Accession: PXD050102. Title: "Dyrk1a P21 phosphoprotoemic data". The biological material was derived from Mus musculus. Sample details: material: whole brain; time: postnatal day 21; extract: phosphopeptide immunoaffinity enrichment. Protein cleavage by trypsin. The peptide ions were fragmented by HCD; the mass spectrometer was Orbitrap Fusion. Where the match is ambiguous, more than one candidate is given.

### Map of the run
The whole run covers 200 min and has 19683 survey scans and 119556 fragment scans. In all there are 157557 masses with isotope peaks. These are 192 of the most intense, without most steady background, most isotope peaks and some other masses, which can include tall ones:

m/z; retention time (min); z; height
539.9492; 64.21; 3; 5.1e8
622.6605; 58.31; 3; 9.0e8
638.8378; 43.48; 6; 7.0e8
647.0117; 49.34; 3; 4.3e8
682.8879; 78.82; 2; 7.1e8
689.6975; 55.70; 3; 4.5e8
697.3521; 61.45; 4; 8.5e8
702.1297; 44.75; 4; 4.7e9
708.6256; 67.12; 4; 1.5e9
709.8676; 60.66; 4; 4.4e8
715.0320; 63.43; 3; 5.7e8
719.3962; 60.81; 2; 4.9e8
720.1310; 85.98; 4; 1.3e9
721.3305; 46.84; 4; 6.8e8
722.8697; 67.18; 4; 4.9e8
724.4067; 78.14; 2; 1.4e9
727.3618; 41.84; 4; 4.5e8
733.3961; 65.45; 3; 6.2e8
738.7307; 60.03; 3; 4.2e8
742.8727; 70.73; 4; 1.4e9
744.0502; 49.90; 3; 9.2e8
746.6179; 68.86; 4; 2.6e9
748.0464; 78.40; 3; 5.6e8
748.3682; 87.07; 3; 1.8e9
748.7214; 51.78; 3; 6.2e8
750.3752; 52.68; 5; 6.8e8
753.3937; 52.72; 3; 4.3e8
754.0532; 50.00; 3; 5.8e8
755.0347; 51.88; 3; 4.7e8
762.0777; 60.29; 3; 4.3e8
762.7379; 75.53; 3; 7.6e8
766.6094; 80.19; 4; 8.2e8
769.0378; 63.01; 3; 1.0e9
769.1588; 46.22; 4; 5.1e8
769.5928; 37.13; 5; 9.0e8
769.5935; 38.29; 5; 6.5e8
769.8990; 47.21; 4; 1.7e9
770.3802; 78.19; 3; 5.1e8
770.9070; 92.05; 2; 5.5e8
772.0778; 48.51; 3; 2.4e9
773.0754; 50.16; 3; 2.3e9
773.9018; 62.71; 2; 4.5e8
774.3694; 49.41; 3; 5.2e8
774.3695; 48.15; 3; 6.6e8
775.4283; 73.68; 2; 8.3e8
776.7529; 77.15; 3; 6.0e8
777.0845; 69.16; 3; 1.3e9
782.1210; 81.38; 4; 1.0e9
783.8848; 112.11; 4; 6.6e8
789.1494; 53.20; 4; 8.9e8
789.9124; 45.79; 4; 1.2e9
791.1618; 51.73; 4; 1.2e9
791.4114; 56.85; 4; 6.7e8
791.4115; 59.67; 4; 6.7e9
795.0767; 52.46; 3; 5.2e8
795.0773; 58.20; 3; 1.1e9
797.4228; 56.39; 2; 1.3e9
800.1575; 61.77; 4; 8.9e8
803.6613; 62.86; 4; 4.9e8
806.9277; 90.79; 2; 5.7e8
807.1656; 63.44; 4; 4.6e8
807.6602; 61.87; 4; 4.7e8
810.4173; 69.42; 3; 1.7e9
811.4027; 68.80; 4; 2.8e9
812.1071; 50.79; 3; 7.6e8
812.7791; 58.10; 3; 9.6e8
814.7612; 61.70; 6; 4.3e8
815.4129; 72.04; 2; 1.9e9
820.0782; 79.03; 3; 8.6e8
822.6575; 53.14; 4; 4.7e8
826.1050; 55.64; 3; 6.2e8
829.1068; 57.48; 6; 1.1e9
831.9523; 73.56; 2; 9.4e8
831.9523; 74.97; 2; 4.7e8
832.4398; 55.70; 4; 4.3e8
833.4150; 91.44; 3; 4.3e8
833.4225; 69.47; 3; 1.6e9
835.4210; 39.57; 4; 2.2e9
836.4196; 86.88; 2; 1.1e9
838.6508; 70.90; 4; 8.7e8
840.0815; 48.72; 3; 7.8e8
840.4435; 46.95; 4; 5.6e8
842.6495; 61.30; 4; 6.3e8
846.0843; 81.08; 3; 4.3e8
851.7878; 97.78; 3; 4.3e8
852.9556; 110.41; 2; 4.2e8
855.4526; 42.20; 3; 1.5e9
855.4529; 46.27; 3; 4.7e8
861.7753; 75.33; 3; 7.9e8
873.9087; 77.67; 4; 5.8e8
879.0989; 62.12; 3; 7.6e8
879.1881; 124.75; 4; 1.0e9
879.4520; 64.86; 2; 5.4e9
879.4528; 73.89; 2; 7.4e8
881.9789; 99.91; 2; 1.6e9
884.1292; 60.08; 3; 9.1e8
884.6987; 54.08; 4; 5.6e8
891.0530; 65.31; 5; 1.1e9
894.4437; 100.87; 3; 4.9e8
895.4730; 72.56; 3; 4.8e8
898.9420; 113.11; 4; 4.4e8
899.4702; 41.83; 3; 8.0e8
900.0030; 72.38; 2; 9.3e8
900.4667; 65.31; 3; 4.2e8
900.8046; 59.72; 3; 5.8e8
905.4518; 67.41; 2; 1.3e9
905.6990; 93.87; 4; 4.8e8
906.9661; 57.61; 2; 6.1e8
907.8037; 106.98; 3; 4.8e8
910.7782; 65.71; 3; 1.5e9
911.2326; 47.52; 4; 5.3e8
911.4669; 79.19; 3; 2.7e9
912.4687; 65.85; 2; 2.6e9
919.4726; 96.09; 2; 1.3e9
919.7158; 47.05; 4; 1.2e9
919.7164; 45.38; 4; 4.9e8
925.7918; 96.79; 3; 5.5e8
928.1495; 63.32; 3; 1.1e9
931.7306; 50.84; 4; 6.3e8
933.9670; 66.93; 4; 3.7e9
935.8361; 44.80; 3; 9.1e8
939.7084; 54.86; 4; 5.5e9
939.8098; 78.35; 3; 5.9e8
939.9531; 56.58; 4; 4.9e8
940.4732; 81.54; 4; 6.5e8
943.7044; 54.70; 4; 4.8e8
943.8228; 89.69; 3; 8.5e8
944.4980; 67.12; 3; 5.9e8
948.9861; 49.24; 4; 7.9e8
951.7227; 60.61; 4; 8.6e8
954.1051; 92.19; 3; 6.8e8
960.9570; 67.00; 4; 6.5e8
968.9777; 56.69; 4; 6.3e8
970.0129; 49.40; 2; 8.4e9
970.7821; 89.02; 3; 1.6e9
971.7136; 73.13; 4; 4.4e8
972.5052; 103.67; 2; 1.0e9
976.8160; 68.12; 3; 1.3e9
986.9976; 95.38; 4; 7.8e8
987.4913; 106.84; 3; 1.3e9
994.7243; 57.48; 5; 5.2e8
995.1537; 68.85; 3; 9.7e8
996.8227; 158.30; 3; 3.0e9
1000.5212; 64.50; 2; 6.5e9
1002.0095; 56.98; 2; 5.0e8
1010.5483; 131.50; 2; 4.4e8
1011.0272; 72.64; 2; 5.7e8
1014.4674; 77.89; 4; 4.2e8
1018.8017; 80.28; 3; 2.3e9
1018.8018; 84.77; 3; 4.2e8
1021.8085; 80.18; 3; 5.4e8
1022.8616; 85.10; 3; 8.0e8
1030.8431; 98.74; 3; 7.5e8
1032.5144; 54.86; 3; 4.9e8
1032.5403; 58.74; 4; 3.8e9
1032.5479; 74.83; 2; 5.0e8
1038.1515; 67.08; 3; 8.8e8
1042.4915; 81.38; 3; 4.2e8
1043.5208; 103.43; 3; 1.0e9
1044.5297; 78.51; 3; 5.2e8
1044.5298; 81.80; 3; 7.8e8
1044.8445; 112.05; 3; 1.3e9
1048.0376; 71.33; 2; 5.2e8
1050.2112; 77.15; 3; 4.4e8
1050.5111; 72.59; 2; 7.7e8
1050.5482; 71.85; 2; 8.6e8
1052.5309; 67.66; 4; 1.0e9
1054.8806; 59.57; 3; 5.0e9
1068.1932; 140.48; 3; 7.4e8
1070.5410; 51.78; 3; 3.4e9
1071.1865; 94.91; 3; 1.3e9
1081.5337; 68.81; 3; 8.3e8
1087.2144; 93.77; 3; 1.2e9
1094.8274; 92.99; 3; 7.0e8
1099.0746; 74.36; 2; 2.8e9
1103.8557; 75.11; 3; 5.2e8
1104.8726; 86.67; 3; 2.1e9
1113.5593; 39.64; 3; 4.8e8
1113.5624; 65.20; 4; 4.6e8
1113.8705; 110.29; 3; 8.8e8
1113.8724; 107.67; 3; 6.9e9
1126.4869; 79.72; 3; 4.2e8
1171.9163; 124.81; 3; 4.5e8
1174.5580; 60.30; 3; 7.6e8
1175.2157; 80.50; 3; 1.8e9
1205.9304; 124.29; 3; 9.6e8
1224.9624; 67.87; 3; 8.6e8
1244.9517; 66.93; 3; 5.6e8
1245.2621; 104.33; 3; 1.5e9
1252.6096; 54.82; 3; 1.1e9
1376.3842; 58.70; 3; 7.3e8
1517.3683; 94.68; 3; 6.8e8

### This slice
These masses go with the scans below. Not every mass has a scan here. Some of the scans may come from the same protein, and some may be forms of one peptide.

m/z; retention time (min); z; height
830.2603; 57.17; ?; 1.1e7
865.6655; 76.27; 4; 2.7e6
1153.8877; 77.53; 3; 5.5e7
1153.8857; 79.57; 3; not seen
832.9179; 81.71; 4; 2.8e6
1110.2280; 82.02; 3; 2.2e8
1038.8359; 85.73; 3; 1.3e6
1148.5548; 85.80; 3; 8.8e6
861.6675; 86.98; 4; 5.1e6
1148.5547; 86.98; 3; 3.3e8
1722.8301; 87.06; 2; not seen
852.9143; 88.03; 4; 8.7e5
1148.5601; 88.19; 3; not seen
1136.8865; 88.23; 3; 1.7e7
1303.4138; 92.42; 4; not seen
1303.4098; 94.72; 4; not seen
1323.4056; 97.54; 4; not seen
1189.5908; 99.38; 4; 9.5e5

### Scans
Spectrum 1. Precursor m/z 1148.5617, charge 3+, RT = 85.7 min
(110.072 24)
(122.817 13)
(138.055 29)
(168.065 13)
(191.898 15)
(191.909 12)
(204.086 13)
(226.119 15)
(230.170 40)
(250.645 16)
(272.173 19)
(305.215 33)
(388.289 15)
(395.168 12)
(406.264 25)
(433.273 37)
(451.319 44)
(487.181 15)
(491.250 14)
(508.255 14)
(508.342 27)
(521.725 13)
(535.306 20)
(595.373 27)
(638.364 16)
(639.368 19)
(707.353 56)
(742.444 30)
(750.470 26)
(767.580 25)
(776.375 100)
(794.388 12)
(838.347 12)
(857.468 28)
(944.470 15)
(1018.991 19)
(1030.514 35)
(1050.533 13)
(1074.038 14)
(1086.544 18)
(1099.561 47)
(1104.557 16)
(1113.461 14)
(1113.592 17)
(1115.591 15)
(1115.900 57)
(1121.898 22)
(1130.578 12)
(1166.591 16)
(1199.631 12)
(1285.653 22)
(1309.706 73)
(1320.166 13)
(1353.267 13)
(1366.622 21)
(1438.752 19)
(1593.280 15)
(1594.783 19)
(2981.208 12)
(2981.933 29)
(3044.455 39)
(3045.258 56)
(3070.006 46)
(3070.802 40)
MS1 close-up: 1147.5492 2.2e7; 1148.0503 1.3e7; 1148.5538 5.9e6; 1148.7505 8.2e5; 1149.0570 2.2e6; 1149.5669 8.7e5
Proposed peptides:
#1 (tmtpro)-TEGDS(ph)PAAALSPQMHQEPVQQDFSGK(tmtpro) (near certain, 99%)
From: Ankyrin-2 (Ank2, Q8C8R3)
Matched peaks: 451.32 y1, 508.34 y2, 595.37 y3, 742.44 y4, 857.47 y5, 1113.59 y7, 1309.71 y9, 1438.75 y10, 1030.51 y15^2, 1074.04 y16^2, 1130.58 y17^2, 1285.65 y21^2, 406.26 b1, 535.31 b2, 707.35 b4, 1320.17 y22-H3PO4^2, 776.38 b5-H3PO4, 944.47 b7-H3PO4, 1086.54 b9-H3PO4, 1199.63 b10-H3PO4, 1366.62 b11-H2O, 1018.99 b17-H3PO4^2, 1115.90 prec-H3PO4^3, 226.12 internal PQ, 395.17 internal HQE, 110.07 imm H, 305.22 whole tag

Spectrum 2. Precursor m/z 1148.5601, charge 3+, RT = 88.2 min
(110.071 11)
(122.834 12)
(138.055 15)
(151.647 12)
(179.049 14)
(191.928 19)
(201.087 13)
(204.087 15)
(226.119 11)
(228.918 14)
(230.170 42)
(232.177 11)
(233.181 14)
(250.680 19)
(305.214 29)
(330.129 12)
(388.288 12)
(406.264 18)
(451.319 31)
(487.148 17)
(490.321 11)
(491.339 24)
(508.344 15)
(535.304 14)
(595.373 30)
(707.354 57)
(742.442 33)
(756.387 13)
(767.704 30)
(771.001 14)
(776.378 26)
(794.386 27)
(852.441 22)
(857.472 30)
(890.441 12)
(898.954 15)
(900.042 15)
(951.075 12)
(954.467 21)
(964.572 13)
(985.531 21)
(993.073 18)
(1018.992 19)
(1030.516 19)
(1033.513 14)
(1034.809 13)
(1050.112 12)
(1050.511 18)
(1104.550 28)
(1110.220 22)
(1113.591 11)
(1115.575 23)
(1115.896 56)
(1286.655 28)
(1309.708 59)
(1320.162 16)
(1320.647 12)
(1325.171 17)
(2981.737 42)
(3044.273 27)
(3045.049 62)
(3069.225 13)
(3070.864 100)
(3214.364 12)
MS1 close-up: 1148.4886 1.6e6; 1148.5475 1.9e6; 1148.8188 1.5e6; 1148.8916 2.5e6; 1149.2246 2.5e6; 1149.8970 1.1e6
Same precursor as scan 1, but 2 min later. A modification may sit on another residue here, which would move the fragments between the two sites. Shared peaks include scan 1's y1, y2, y3, y4, y5, y7, y9 and y15^2.
Proposed peptides:
#1 (tmtpro)-TEGDSPAAALS(ph)PQMHQEPVQQDFSGK(tmtpro) (near certain, 99%)
From: Ankyrin-2 (Ank2, Q8C8R3)
Matched peaks: 451.32 y1, 508.34 y2, 595.37 y3, 742.44 y4, 857.47 y5, 985.53 y6, 1113.59 y7, 1309.71 y9, 852.44 y12^2, 1030.52 y15^2, 406.26 b1, 535.30 b2, 707.35 b4, 794.39 b5, 1033.51 b8, 1104.55 b9, 1320.16 y22-H3PO4^2, 776.38 b5-H2O, 1286.66 b11-H3PO4, 890.44 b15-H3PO4^2, 954.47 b16-H3PO4^2, 1018.99 b17-H3PO4^2, 1115.90 prec-H3PO4^3, 226.12 internal PQ, 110.07 imm H, 305.21 whole tag

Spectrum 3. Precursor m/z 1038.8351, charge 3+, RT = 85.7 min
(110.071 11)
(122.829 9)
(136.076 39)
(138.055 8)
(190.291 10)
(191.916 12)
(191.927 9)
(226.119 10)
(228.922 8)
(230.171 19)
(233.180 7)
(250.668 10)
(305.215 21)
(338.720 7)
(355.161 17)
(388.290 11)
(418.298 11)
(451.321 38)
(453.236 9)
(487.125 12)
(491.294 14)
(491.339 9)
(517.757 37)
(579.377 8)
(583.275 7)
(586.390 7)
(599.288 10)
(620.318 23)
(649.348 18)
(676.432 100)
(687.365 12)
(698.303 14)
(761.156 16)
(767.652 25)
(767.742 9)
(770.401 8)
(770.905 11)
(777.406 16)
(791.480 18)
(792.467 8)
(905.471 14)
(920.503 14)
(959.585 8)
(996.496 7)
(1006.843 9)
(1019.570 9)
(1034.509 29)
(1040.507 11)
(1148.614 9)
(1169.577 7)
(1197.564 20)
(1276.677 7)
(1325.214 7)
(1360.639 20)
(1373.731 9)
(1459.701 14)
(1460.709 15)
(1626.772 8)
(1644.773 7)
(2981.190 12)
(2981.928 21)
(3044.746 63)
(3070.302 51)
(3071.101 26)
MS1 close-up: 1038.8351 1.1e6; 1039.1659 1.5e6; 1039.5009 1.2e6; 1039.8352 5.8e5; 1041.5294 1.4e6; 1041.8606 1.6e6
Proposed peptides:
#1 (tmtpro)-TQDQQEYYVTT(ph)PGAEVEDPQK(tmtpro) (likely, 80%)
#2 (tmtpro)-TQDQQEYYVT(ph)TPGAEVEDPQK(tmtpro) (long shot, 15%)
The peaks do not settle the modification site.
From: Ankyrin-2 (Ank2, Q8C8R3)
Matched peaks (best match): 451.32 y1, 579.38 y2, 676.43 y3, 338.72 y3^2, 920.50 y5, 1019.57 y6, 1148.61 y7, 1276.68 y9, 1373.73 y10, 687.37 y10^2, 649.35 b3, 777.41 b4, 905.47 b5, 1034.51 b6, 1197.56 b7, 1360.64 b8, 1459.70 b9, 1169.58 a7, 226.12 internal PGA, 355.16 internal PGAE, 583.28 internal PGAEVE, 136.08 imm Y, 305.22 whole tag, 1460.71 b9 iso1

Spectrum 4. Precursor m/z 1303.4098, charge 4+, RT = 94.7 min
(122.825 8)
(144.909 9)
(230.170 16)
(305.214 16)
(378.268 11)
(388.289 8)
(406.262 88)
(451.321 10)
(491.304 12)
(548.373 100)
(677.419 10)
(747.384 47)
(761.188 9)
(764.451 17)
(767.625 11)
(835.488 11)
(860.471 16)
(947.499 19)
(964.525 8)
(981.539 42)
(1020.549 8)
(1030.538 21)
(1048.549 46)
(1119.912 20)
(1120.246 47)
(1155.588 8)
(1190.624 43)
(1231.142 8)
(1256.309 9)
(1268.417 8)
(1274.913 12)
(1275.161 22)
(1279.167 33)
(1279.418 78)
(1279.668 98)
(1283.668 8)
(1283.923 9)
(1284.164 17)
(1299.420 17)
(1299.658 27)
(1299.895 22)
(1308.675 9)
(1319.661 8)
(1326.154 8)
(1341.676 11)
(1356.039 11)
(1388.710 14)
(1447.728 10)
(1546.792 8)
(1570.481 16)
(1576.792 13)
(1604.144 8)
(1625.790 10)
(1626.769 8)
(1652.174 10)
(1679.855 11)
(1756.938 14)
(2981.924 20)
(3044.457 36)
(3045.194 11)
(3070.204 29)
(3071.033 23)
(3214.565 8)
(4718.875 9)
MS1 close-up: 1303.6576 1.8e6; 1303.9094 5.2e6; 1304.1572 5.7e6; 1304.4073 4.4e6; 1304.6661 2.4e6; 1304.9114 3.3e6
Proposed peptides:
#1 (tmtpro)-TPEDISTPPEGTK(tmtpro)PC(cam)LQTPVTSERGS(ph)PIVQEPEEASEPK(tmtpro) (toss-up, 50%)
#2 (tmtpro)-TPEDISTPPEGTK(tmtpro)PC(cam)LQT(ph)PVTSERGSPIVQEPEEASEPK(tmtpro) (long shot, 30%)
#3 (tmtpro)-TPEDISTPPEGTK(tmtpro)PC(cam)LQTPVTS(ph)ERGSPIVQEPEEASEPK(tmtpro) (long shot, 10%)
#4 (tmtpro)-TPEDISTPPEGTK(tmtpro)PC(cam)LQTPVT(ph)SERGSPIVQEPEEASEPK(tmtpro) (long shot, 5%)
The peaks do not settle the modification site.
From: Ankyrin-2 (Ank2, Q8C8R3)
Matched peaks (best match): 451.32 y1, 548.37 y2, 677.42 y3, 764.45 y4, 835.49 y5, 964.53 y6, 1190.62 y8, 1319.66 y9, 1447.73 y10, 1546.79 y11, 1756.94 y13, 406.26 b1, 747.38 b4, 860.47 b5, 947.50 b6, 1048.55 b7, 981.54 b13^2, 1030.54 b7-H2O, 378.27 a1, 1020.55 a7, 305.21 whole tag

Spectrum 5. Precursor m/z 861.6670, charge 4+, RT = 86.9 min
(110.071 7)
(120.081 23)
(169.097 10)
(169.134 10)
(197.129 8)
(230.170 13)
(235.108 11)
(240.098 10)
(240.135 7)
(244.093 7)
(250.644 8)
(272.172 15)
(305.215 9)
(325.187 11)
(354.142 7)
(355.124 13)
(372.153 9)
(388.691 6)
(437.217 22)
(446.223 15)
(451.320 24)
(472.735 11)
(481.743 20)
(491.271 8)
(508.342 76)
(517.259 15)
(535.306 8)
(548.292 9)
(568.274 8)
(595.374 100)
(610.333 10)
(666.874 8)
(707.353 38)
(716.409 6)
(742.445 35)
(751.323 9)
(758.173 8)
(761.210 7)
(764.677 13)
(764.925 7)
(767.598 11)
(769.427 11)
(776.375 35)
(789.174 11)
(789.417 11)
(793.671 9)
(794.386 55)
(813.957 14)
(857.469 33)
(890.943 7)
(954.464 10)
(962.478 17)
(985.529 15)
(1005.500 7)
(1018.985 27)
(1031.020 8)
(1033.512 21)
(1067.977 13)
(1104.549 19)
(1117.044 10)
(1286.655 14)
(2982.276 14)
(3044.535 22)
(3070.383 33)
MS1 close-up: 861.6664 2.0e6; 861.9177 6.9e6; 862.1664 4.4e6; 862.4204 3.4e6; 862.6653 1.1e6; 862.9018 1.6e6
The same neutral mass as scan 2, in a different charge state. Shared peaks include scan 2's b8, b9, y1, y2, y3, y4, y5 and y6.
Proposed peptides:
#1 (tmtpro)-TEGDSPAAALS(ph)PQMHQEPVQQDFSGK(tmtpro) (near certain, 99%)
From: Ankyrin-2 (Ank2, Q8C8R3)
Matched peaks: 451.32 y1, 508.34 y2, 595.37 y3, 742.45 y4, 857.47 y5, 985.53 y6, 535.31 b2, 707.35 b4, 794.39 b5, 962.48 b7, 1033.51 b8, 1104.55 b9, 1067.98 b17^2, 548.29 y7-H2O^2, 776.38 b5-H2O, 1286.66 b11-H3PO4, 954.46 b16-H3PO4^2, 1018.99 b17-H3PO4^2, 1117.04 b19-H3PO4^2, 169.10 internal PA, 169.13 internal PV-CO, 197.13 internal PV, 235.11 internal FS, 240.14 internal PAA, 244.09 internal QD, 325.19 internal PVQ, 372.15 internal QQD, 568.27 internal PVQQD, 751.32 internal PQMHQE, 110.07 imm H, 120.08 imm F, 305.22 whole tag

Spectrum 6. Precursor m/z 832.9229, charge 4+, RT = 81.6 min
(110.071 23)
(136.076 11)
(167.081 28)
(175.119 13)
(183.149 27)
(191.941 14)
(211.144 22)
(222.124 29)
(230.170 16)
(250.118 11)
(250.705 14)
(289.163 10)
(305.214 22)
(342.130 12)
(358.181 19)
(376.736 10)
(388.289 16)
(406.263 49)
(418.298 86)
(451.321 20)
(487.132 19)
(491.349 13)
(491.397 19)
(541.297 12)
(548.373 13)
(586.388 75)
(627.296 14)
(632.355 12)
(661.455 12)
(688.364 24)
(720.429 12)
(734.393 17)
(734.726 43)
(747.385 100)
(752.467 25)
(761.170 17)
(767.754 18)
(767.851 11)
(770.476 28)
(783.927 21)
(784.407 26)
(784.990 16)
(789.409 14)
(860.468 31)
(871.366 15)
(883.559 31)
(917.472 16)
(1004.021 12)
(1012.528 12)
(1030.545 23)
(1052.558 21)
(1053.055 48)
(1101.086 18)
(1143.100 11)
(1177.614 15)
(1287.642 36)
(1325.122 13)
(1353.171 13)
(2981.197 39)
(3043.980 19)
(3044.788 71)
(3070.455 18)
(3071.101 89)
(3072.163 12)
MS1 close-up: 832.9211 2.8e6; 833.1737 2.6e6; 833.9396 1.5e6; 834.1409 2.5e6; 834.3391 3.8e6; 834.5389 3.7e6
Proposed peptides:
#1 (tmtpro)-TPEDIST(ph)PPEGTK(tmtpro)PC(cam)LQTPVTSER (likely, 70%)
#2 (tmtpro)-TPEDIS(ph)TPPEGTK(tmtpro)PC(cam)LQTPVTSER (long shot, 25%)
The peaks do not settle the modification site.
From: Ankyrin-2 (Ank2, Q8C8R3)
Matched peaks (best match): 175.12 y1, 688.36 y6, 789.41 y7, 917.47 y8, 1030.55 y9, 1287.64 y11, 1004.02 y15^2, 1052.56 y16^2, 1101.09 y17^2, 734.39 y17^3, 406.26 b1, 632.36 b3, 747.39 b4, 860.47 b5, 342.13 internal PED, 305.21 whole tag, 734.73 y17^3 iso1, 1053.06 y16^2 iso1

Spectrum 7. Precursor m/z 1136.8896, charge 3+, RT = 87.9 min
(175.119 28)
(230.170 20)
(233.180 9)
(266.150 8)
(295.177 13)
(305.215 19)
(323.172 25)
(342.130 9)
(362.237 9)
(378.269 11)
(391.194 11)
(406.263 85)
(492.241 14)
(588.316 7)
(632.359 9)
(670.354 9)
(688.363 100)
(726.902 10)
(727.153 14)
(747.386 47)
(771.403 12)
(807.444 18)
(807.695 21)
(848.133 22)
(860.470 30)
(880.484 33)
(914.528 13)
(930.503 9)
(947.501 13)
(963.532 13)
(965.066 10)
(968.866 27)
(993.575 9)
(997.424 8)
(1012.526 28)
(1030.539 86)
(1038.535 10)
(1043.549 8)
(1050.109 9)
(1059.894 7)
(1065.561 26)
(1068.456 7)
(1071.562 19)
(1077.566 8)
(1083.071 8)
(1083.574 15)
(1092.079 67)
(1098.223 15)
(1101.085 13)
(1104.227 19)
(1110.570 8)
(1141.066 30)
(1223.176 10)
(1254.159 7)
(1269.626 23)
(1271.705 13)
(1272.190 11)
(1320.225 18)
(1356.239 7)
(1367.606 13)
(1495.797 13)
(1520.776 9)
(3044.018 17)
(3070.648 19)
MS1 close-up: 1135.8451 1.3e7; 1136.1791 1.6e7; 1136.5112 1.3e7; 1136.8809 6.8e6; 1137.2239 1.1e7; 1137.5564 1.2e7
Proposed peptides:
#1 (tmtpro)-TPEDIST(ph)PPEGTK(tmtpro)PC(cam)LQT(ph)PVTSER (near certain, 98%)
From: Ankyrin-2 (Ank2, Q8C8R3)
Matched peaks: 175.12 y1, 391.19 y3, 492.24 y4, 688.36 y6, 1367.61 y11, 1141.07 y17^2, 406.26 b1, 632.36 b3, 747.39 b4, 860.47 b5, 947.50 b6, 670.35 y6-H2O, 771.40 y7-H3PO4, 1269.63 y11-H3PO4, 930.50 y14-H3PO4^2, 1043.55 y16-H3PO4^2, 1092.08 y17-H3PO4^2, 1030.54 b7-H3PO4, 1101.09 b15-H3PO4^2, 378.27 a1, 1104.23 prec-H3PO4^3, 342.13 internal PED, 914.53 internal PPEGTK(tmtpro), 305.22 whole tag

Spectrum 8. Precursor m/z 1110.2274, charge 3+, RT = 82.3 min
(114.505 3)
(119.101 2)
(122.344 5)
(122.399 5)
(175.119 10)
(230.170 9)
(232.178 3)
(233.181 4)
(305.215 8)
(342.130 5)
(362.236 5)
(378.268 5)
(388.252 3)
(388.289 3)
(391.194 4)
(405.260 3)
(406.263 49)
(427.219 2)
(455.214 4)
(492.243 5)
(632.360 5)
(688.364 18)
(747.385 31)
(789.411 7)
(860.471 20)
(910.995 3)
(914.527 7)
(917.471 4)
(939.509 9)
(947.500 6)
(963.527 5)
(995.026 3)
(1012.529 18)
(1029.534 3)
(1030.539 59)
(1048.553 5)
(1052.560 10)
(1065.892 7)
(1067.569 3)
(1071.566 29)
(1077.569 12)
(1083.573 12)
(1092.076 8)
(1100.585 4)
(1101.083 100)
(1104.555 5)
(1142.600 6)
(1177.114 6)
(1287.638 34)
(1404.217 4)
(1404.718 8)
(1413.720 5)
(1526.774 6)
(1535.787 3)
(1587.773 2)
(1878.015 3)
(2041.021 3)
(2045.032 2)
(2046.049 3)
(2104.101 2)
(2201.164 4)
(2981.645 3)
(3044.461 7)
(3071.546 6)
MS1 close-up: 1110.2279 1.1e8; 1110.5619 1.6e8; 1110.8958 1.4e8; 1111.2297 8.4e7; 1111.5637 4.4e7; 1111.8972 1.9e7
Compared with scan 7, this peptide measures about 79.99 Da lighter. Shared peaks include that scan's b3, b4, b5, b6, y1, y3, y4 and y6. Moved by the same mass, divided by the ion's charge: that scan's y11 to 1287.64, y17^2 to 1101.08.
Proposed peptides:
#1 (tmtpro)-TPEDIST(ph)PPEGTK(tmtpro)PC(cam)LQTPVTSER (near certain, 98%)
From: Ankyrin-2 (Ank2, Q8C8R3)
Matched peaks: 175.12 y1, 391.19 y3, 492.24 y4, 688.36 y6, 789.41 y7, 917.47 y8, 1287.64 y11, 911.00 y13^2, 1878.02 y14, 939.51 y14^2, 2104.10 y16, 1052.56 y16^2, 2201.16 y17, 1101.08 y17^2, 406.26 b1, 632.36 b3, 747.39 b4, 860.47 b5, 947.50 b6, 995.03 y15-H2O^2, 1092.08 y17-H2O^2, 1142.60 y18-H3PO4^2, 378.27 a1, 1077.57 prec-H3PO4^3, 1104.56 prec-NH3^3, 342.13 internal PED, 455.21 internal PEDI, 914.53 internal PPEGTK(tmtpro), 305.22 whole tag

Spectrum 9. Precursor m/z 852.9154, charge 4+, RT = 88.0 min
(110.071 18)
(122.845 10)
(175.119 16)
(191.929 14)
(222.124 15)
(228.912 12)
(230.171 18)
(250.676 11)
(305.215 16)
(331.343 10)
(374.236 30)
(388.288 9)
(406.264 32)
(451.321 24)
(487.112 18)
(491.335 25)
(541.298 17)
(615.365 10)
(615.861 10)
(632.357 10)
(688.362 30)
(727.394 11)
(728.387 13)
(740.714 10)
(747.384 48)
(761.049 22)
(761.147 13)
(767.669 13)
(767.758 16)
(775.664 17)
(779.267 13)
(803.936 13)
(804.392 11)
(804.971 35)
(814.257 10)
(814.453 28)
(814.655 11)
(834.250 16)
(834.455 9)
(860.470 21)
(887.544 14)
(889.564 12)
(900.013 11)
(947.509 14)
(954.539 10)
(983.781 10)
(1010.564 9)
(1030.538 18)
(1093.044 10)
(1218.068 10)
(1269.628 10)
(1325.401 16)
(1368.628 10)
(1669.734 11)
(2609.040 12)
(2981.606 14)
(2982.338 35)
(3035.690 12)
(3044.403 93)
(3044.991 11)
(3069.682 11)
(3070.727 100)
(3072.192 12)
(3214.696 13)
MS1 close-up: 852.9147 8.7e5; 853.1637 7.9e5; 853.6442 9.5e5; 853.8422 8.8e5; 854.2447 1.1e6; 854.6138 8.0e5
Same neutral mass as scan 7, at another charge and at about the same time. Shared peaks include that scan's b1, b3, b4, b5, b6, y1 and y6.
Proposed peptides:
#1 (tmtpro)-TPEDIST(ph)PPEGTK(tmtpro)PC(cam)LQT(ph)PVTSER (likely, 65%)
#2 (tmtpro)-TPEDISTPPEGT(ph)K(tmtpro)PC(cam)LQT(ph)PVTSER (long shot, 20%)
#3 something unlisted (long shot, 15%)
The peaks do not settle the modification site.
From: Ankyrin-2 (Ank2, Q8C8R3)
Matched peaks (best match): 175.12 y1, 688.36 y6, 761.05 y17^3, 406.26 b1, 632.36 b3, 747.38 b4, 860.47 b5, 947.51 b6, 1269.63 y11-H3PO4, 1030.54 b7-H3PO4, 305.22 whole tag

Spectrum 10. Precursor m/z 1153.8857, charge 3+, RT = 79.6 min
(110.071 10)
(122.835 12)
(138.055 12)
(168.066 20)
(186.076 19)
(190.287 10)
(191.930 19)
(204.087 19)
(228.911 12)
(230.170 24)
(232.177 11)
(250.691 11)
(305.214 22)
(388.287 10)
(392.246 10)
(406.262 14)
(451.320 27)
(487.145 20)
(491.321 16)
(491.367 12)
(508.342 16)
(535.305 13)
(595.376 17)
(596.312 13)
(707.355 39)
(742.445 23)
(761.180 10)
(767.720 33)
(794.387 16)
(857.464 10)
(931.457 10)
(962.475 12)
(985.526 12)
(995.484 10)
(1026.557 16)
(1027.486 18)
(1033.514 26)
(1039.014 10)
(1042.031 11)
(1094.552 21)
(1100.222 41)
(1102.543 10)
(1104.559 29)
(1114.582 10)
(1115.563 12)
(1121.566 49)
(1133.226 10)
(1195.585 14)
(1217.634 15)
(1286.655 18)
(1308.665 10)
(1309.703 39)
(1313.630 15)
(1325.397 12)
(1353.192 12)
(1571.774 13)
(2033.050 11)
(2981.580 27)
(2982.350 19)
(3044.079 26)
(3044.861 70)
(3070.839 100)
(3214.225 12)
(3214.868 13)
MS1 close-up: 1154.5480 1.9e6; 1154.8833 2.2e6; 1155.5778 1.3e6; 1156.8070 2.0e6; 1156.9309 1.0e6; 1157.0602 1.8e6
Compared with scan 1, the neutral mass is about 15.97 Da heavier. Recurring here: that scan's b2, b4, y1, y2, y3, y4, y5 and y9.
Proposed peptides:
#1 (tmtpro)-TEGDSPAAALS(ph)PQM(ox)HQEPVQQDFSGK(tmtpro) (near certain, 99%)
From: Ankyrin-2 (Ank2, Q8C8R3)
Matched peaks: 451.32 y1, 508.34 y2, 595.38 y3, 742.45 y4, 857.46 y5, 985.53 y6, 1309.70 y9, 406.26 b1, 535.31 b2, 707.36 b4, 794.39 b5, 962.48 b7, 1033.51 b8, 1104.56 b9, 1217.63 b10, 491.32 y2-NH3, 1286.66 b11-H3PO4, 110.07 imm H, 305.21 whole tag

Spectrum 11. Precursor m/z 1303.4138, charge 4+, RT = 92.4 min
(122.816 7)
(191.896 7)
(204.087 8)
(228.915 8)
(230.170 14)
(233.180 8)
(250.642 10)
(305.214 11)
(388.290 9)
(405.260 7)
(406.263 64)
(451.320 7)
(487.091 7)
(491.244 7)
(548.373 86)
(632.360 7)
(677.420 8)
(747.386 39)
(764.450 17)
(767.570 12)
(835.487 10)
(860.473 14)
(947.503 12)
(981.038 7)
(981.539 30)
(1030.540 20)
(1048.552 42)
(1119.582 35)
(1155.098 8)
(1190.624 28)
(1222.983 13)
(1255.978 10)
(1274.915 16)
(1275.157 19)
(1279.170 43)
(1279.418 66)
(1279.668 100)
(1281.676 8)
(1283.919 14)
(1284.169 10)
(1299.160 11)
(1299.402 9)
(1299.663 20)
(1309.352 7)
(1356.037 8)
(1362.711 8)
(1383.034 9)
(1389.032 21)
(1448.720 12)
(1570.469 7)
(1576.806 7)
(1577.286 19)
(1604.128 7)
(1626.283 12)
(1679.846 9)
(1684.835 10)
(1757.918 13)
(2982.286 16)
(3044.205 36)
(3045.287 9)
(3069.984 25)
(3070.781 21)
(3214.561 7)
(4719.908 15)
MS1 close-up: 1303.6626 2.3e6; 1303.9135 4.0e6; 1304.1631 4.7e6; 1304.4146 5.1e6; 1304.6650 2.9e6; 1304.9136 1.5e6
Proposed peptides:
#1 (tmtpro)-TPEDISTPPEGTK(tmtpro)PC(cam)LQTPVTSERGS(ph)PIVQEPEEASEPK(tmtpro) (toss-up, 45%)
#2 (tmtpro)-TPEDISTPPEGTK(tmtpro)PC(cam)LQT(ph)PVTSERGSPIVQEPEEASEPK(tmtpro) (long shot, 25%)
#3 (tmtpro)-TPEDISTPPEGTK(tmtpro)PC(cam)LQTPVTS(ph)ERGSPIVQEPEEASEPK(tmtpro) (long shot, 10%)
#4 (tmtpro)-TPEDISTPPEGTK(tmtpro)PC(cam)LQTPVT(ph)SERGSPIVQEPEEASEPK(tmtpro) (long shot, 5%)
The peaks do not settle the modification site.
From: Ankyrin-2 (Ank2, Q8C8R3)
Matched peaks (best match): 451.32 y1, 548.37 y2, 677.42 y3, 764.45 y4, 835.49 y5, 1190.62 y8, 406.26 b1, 632.36 b3, 747.39 b4, 860.47 b5, 947.50 b6, 1048.55 b7, 981.54 b13^2, 1030.54 b7-H2O, 1299.16 prec-NH3^4, 305.21 whole tag, 1299.40 prec-NH3^4 iso1, 1299.66 prec-NH3^4 iso2

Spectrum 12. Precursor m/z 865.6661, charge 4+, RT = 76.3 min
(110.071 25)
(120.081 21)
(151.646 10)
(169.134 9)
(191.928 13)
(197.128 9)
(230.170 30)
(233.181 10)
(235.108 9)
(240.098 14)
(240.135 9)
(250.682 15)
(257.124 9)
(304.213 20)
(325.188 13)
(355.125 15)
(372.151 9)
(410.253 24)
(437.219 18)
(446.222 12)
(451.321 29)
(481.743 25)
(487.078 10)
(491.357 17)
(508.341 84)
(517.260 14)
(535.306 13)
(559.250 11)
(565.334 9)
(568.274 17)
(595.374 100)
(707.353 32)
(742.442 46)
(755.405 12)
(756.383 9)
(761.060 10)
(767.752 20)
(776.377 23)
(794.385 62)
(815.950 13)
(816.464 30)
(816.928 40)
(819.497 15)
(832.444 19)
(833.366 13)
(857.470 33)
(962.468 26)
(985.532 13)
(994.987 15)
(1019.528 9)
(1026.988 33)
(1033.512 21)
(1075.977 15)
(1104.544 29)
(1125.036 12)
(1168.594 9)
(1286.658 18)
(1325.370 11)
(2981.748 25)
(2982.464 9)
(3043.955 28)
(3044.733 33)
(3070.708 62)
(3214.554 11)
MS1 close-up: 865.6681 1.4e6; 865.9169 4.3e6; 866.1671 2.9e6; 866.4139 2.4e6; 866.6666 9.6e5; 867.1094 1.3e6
Same neutral mass as scan 10, in a different charge state, but 3 min earlier. The peaks in common include scan 10's b8, b9, y1, y2, y3, y4, y5 and y6.
Proposed peptides:
#1 (tmtpro)-TEGDSPAAALS(ph)PQM(ox)HQEPVQQDFSGK(tmtpro) (near certain, 99%)
From: Ankyrin-2 (Ank2, Q8C8R3)
Matched peaks: 451.32 y1, 508.34 y2, 595.37 y3, 742.44 y4, 857.47 y5, 985.53 y6, 535.31 b2, 707.35 b4, 794.39 b5, 962.47 b7, 1033.51 b8, 1104.54 b9, 1075.98 b17^2, 776.38 b5-H2O, 1286.66 b11-H3PO4, 1026.99 b17-H3PO4^2, 1125.04 b19-H3PO4^2, 169.13 internal PV-CO, 197.13 internal PV, 235.11 internal FS, 240.14 internal PAA, 257.12 internal QQ, 325.19 internal PVQ, 372.15 internal QQD, 568.27 internal PVQQD, 110.07 imm H, 120.08 imm F

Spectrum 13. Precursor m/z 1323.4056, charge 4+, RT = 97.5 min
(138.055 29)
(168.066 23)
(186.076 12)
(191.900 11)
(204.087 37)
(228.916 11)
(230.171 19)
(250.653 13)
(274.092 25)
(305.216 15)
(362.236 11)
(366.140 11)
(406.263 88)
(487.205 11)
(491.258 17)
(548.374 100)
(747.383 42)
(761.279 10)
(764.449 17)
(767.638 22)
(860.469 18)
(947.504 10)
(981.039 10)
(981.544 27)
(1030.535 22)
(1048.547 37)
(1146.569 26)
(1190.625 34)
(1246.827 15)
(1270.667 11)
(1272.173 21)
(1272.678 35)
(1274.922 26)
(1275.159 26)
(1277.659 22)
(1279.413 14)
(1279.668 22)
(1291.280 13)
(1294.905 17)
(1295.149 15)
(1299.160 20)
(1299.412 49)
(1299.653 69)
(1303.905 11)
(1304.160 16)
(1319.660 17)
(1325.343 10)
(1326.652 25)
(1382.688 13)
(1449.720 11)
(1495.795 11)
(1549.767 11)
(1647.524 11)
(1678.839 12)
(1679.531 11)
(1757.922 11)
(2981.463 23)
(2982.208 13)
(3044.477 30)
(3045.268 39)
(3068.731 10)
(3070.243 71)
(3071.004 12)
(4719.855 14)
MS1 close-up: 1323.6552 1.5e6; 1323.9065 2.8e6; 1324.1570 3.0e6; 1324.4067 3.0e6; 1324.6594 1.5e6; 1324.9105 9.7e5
Relative to scan 7, the neutral mass is about 1881.95 Da heavier. The peaks in common include that scan's b1, b4, b5 and b6.
Proposed peptides:
#1 (tmtpro)-TPEDISTPPEGTK(tmtpro)PC(cam)LQT(ph)PVTSERGS(ph)PIVQEPEEASEPK(tmtpro) (toss-up, 60%)
#2 (tmtpro)-TPEDISTPPEGTK(tmtpro)PC(cam)LQT(ph)PVTS(ph)ERGSPIVQEPEEASEPK(tmtpro) (long shot, 15%)
#3 (tmtpro)-TPEDISTPPEGTK(tmtpro)PC(cam)LQT(ph)PVT(ph)SERGSPIVQEPEEASEPK(tmtpro) (long shot, 5%)
#4 something unlisted (long shot, 20%)
The peaks do not settle the modification site.
From: Ankyrin-2 (Ank2, Q8C8R3), if the peptide is right
Matched peaks (best match): 548.37 y2, 764.45 y4, 1190.63 y8, 1319.66 y9, 1382.69 y31^3, 406.26 b1, 747.38 b4, 860.47 b5, 947.50 b6, 1048.55 b7, 981.54 b13^2, 1030.54 b7-H2O, 1272.17 b18-H3PO4^2, 305.22 whole tag, 1272.68 b18-H3PO4^2 iso1

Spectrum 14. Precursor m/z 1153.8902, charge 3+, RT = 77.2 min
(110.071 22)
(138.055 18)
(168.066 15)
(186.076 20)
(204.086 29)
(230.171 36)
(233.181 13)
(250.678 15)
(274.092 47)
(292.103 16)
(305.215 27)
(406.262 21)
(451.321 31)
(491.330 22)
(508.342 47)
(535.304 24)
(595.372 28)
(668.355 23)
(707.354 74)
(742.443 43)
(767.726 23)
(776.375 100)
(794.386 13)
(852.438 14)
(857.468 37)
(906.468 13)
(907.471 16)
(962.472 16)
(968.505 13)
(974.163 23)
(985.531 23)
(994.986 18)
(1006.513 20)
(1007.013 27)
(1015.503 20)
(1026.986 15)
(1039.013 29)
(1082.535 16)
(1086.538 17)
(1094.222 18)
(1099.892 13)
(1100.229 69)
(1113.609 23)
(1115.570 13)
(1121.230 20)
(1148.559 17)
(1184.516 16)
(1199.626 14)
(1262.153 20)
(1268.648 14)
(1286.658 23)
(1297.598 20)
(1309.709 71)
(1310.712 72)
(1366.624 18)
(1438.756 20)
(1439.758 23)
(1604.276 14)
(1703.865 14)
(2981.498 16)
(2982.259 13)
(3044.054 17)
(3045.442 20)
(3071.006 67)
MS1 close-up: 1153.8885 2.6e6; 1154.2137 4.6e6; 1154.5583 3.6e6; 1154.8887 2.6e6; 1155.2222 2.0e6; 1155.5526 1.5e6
The same neutral mass as scan 12, at another charge. A modification may sit on another residue here, which would move the fragments between the two sites. Recurring here: scan 12's b2, b4, y1, y2, y3, y4, y5 and y6.
Proposed peptides:
#1 (tmtpro)-TEGDS(ph)PAAALSPQM(ox)HQEPVQQDFSGK(tmtpro) (near certain, 99%)
From: Ankyrin-2 (Ank2, Q8C8R3)
Matched peaks: 451.32 y1, 508.34 y2, 595.37 y3, 742.44 y4, 857.47 y5, 985.53 y6, 1309.71 y9, 1438.76 y10, 1703.87 y12, 852.44 y12^2, 406.26 b1, 535.30 b2, 707.35 b4, 1184.52 b9, 1297.60 b10, 968.51 y6-NH3, 776.38 b5-H3PO4, 1015.50 b8-H3PO4, 1086.54 b9-H3PO4, 1199.63 b10-H3PO4, 1286.66 b11-H3PO4, 1366.62 b11-H2O, 962.47 b16-H3PO4^2, 1026.99 b17-H3PO4^2, 1121.23 prec-H3PO4^3, 110.07 imm H, 305.22 whole tag, 1310.71 y9 iso1, 1439.76 y10 iso1

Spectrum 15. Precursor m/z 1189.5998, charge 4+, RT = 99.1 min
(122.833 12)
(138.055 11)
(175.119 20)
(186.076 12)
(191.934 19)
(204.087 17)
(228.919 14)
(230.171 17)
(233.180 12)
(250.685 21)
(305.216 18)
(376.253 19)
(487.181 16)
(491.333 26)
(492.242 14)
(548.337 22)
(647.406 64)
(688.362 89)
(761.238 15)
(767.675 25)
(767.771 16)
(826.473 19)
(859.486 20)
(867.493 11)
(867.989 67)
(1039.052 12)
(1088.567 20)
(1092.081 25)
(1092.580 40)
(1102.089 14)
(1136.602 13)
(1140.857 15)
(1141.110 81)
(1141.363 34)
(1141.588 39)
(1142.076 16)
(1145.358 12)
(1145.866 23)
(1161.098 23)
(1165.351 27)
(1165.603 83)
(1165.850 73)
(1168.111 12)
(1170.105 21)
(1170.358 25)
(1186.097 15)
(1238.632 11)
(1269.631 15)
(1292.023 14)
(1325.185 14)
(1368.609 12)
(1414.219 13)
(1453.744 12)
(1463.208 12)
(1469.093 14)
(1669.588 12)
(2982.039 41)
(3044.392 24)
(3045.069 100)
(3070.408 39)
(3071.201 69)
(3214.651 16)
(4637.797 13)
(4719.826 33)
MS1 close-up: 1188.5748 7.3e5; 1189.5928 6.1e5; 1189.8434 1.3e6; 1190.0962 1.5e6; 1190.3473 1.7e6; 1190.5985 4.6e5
Against scan 7, this peptide measures about 1346.72 Da heavier. Recurring here: that scan's y1, y4 and y6.
Proposed peptides:
#1 (tmtpro)-ATAVPDSLC(cam)K(tmtpro)T(ph)PEDISTPPEGTK(tmtpro)PC(cam)LQT(ph)PVTSER (likely, 65%)
#2 (tmtpro)-ATAVPDS(ph)LC(cam)K(tmtpro)TPEDISTPPEGTK(tmtpro)PC(cam)LQT(ph)PVTSER (long shot, 20%)
#3 something unlisted (long shot, 15%)
The peaks do not settle the modification site.
From: Ankyrin-2 (Ank2, Q8C8R3)
Matched peaks (best match): 175.12 y1, 492.24 y4, 688.36 y6, 376.25 b1, 548.34 b3, 647.41 b4, 859.49 b6, 826.47 b10^2, 1269.63 y11-H3PO4, 1092.08 y17-H3PO4^2, 867.99 b11-H3PO4^2, 305.22 whole tag, 1092.58 y17-H3PO4^2 iso1

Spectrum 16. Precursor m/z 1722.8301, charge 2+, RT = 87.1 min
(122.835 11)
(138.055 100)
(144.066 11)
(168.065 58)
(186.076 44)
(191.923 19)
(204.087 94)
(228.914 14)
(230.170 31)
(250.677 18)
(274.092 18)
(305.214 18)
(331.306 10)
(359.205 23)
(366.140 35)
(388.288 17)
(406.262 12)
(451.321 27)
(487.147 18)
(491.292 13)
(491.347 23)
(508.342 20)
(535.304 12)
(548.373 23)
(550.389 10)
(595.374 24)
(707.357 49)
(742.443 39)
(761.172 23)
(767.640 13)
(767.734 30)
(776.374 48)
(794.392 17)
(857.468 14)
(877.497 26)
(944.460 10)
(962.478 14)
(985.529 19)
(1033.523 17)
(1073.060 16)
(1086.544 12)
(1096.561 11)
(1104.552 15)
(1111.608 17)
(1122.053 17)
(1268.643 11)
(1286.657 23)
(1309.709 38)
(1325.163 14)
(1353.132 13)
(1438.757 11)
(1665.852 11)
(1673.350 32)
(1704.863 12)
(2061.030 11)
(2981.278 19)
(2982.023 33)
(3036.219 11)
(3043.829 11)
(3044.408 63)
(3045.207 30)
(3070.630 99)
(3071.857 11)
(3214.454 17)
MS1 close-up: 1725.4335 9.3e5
Against scan 1, this peptide measures about 0.98 Da heavier. The peaks in common include scan 1's b4, y1, y2, y3, y4, y5, y9 and y10.
Proposed peptides:
#1 (tmtpro)-TEGDSPAAALS(ph)PQMHQ(deam)EPVQQDFSGK(tmtpro) (likely, 80%)
#2 (tmtpro)-TEGDSPAAALS(ph)PQMHQEPVQQDFSGK(tmtpro) isolated at M+1 (long shot, 5%)
#3 something unlisted (long shot, 15%)
A deamidated peptide is hard to tell from a heavier isotope of the unmodified one.
From: Ankyrin-2 (Ank2, Q8C8R3)
Matched peaks (best match): 451.32 y1, 508.34 y2, 595.37 y3, 742.44 y4, 857.47 y5, 985.53 y6, 1309.71 y9, 1438.76 y10, 1704.86 y12, 2061.03 y15, 406.26 b1, 535.30 b2, 707.36 b4, 794.39 b5, 962.48 b7, 1033.52 b8, 1104.55 b9, 1096.56 y7-NH3, 1122.05 y17-H3PO4^2, 776.37 b5-H2O, 944.46 b7-H2O, 1086.54 b9-H2O, 1286.66 b11-H3PO4, 305.21 whole tag

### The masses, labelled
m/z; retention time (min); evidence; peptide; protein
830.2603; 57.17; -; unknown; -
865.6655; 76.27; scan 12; (tmtpro)-TEGDSPAAALS(ph)PQM(ox)HQEPVQQDFSGK(tmtpro); Ank2
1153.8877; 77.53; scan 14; (tmtpro)-TEGDS(ph)PAAALSPQM(ox)HQEPVQQDFSGK(tmtpro); Ank2
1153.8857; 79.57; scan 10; (tmtpro)-TEGDSPAAALS(ph)PQM(ox)HQEPVQQDFSGK(tmtpro); Ank2
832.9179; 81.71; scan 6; (tmtpro)-TPEDIST(ph)PPEGTK(tmtpro)PC(cam)LQTPVTSER (site uncertain); Ank2
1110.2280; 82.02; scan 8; (tmtpro)-TPEDIST(ph)PPEGTK(tmtpro)PC(cam)LQTPVTSER; Ank2
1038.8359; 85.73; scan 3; (tmtpro)-TQDQQEYYVTT(ph)PGAEVEDPQK(tmtpro) (site uncertain); Ank2
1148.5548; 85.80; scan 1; (tmtpro)-TEGDS(ph)PAAALSPQMHQEPVQQDFSGK(tmtpro); Ank2
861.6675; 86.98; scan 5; (tmtpro)-TEGDSPAAALS(ph)PQMHQEPVQQDFSGK(tmtpro); Ank2
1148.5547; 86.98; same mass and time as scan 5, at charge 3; (tmtpro)-TEGDSPAAALS(ph)PQMHQEPVQQDFSGK(tmtpro); Ank2
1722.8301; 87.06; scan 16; (tmtpro)-TEGDSPAAALS(ph)PQMHQ(deam)EPVQQDFSGK(tmtpro) (uncertain); Ank2
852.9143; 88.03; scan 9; (tmtpro)-TPEDIST(ph)PPEGTK(tmtpro)PC(cam)LQT(ph)PVTSER (site uncertain); Ank2
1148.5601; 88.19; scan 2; (tmtpro)-TEGDSPAAALS(ph)PQMHQEPVQQDFSGK(tmtpro); Ank2
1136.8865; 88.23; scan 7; (tmtpro)-TPEDIST(ph)PPEGTK(tmtpro)PC(cam)LQT(ph)PVTSER; Ank2
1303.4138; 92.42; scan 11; (tmtpro)-TPEDISTPPEGTK(tmtpro)PC(cam)LQTPVTSERGS(ph)PIVQEPEEASEPK(tmtpro) (site uncertain); Ank2
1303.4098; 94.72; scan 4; (tmtpro)-TPEDISTPPEGTK(tmtpro)PC(cam)LQTPVTSERGS(ph)PIVQEPEEASEPK(tmtpro) (site uncertain); Ank2
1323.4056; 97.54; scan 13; (tmtpro)-TPEDISTPPEGTK(tmtpro)PC(cam)LQT(ph)PVTSERGS(ph)PIVQEPEEASEPK(tmtpro) (uncertain); Ank2, if the peptide is right
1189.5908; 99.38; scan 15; (tmtpro)-ATAVPDSLC(cam)K(tmtpro)T(ph)PEDISTPPEGTK(tmtpro)PC(cam)LQT(ph)PVTSER (site uncertain); Ank2

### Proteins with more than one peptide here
- Scans 1, 2, 3, 4, 5, 6, 7, 8, 9, 10, 11, 12, 14, 15 and 16: 5 peptides of Ankyrin-2 (Ank2, Q8C8R3). These scans cover residues 3682-3777 of its 3898 residues. Scan 13 may belong here too.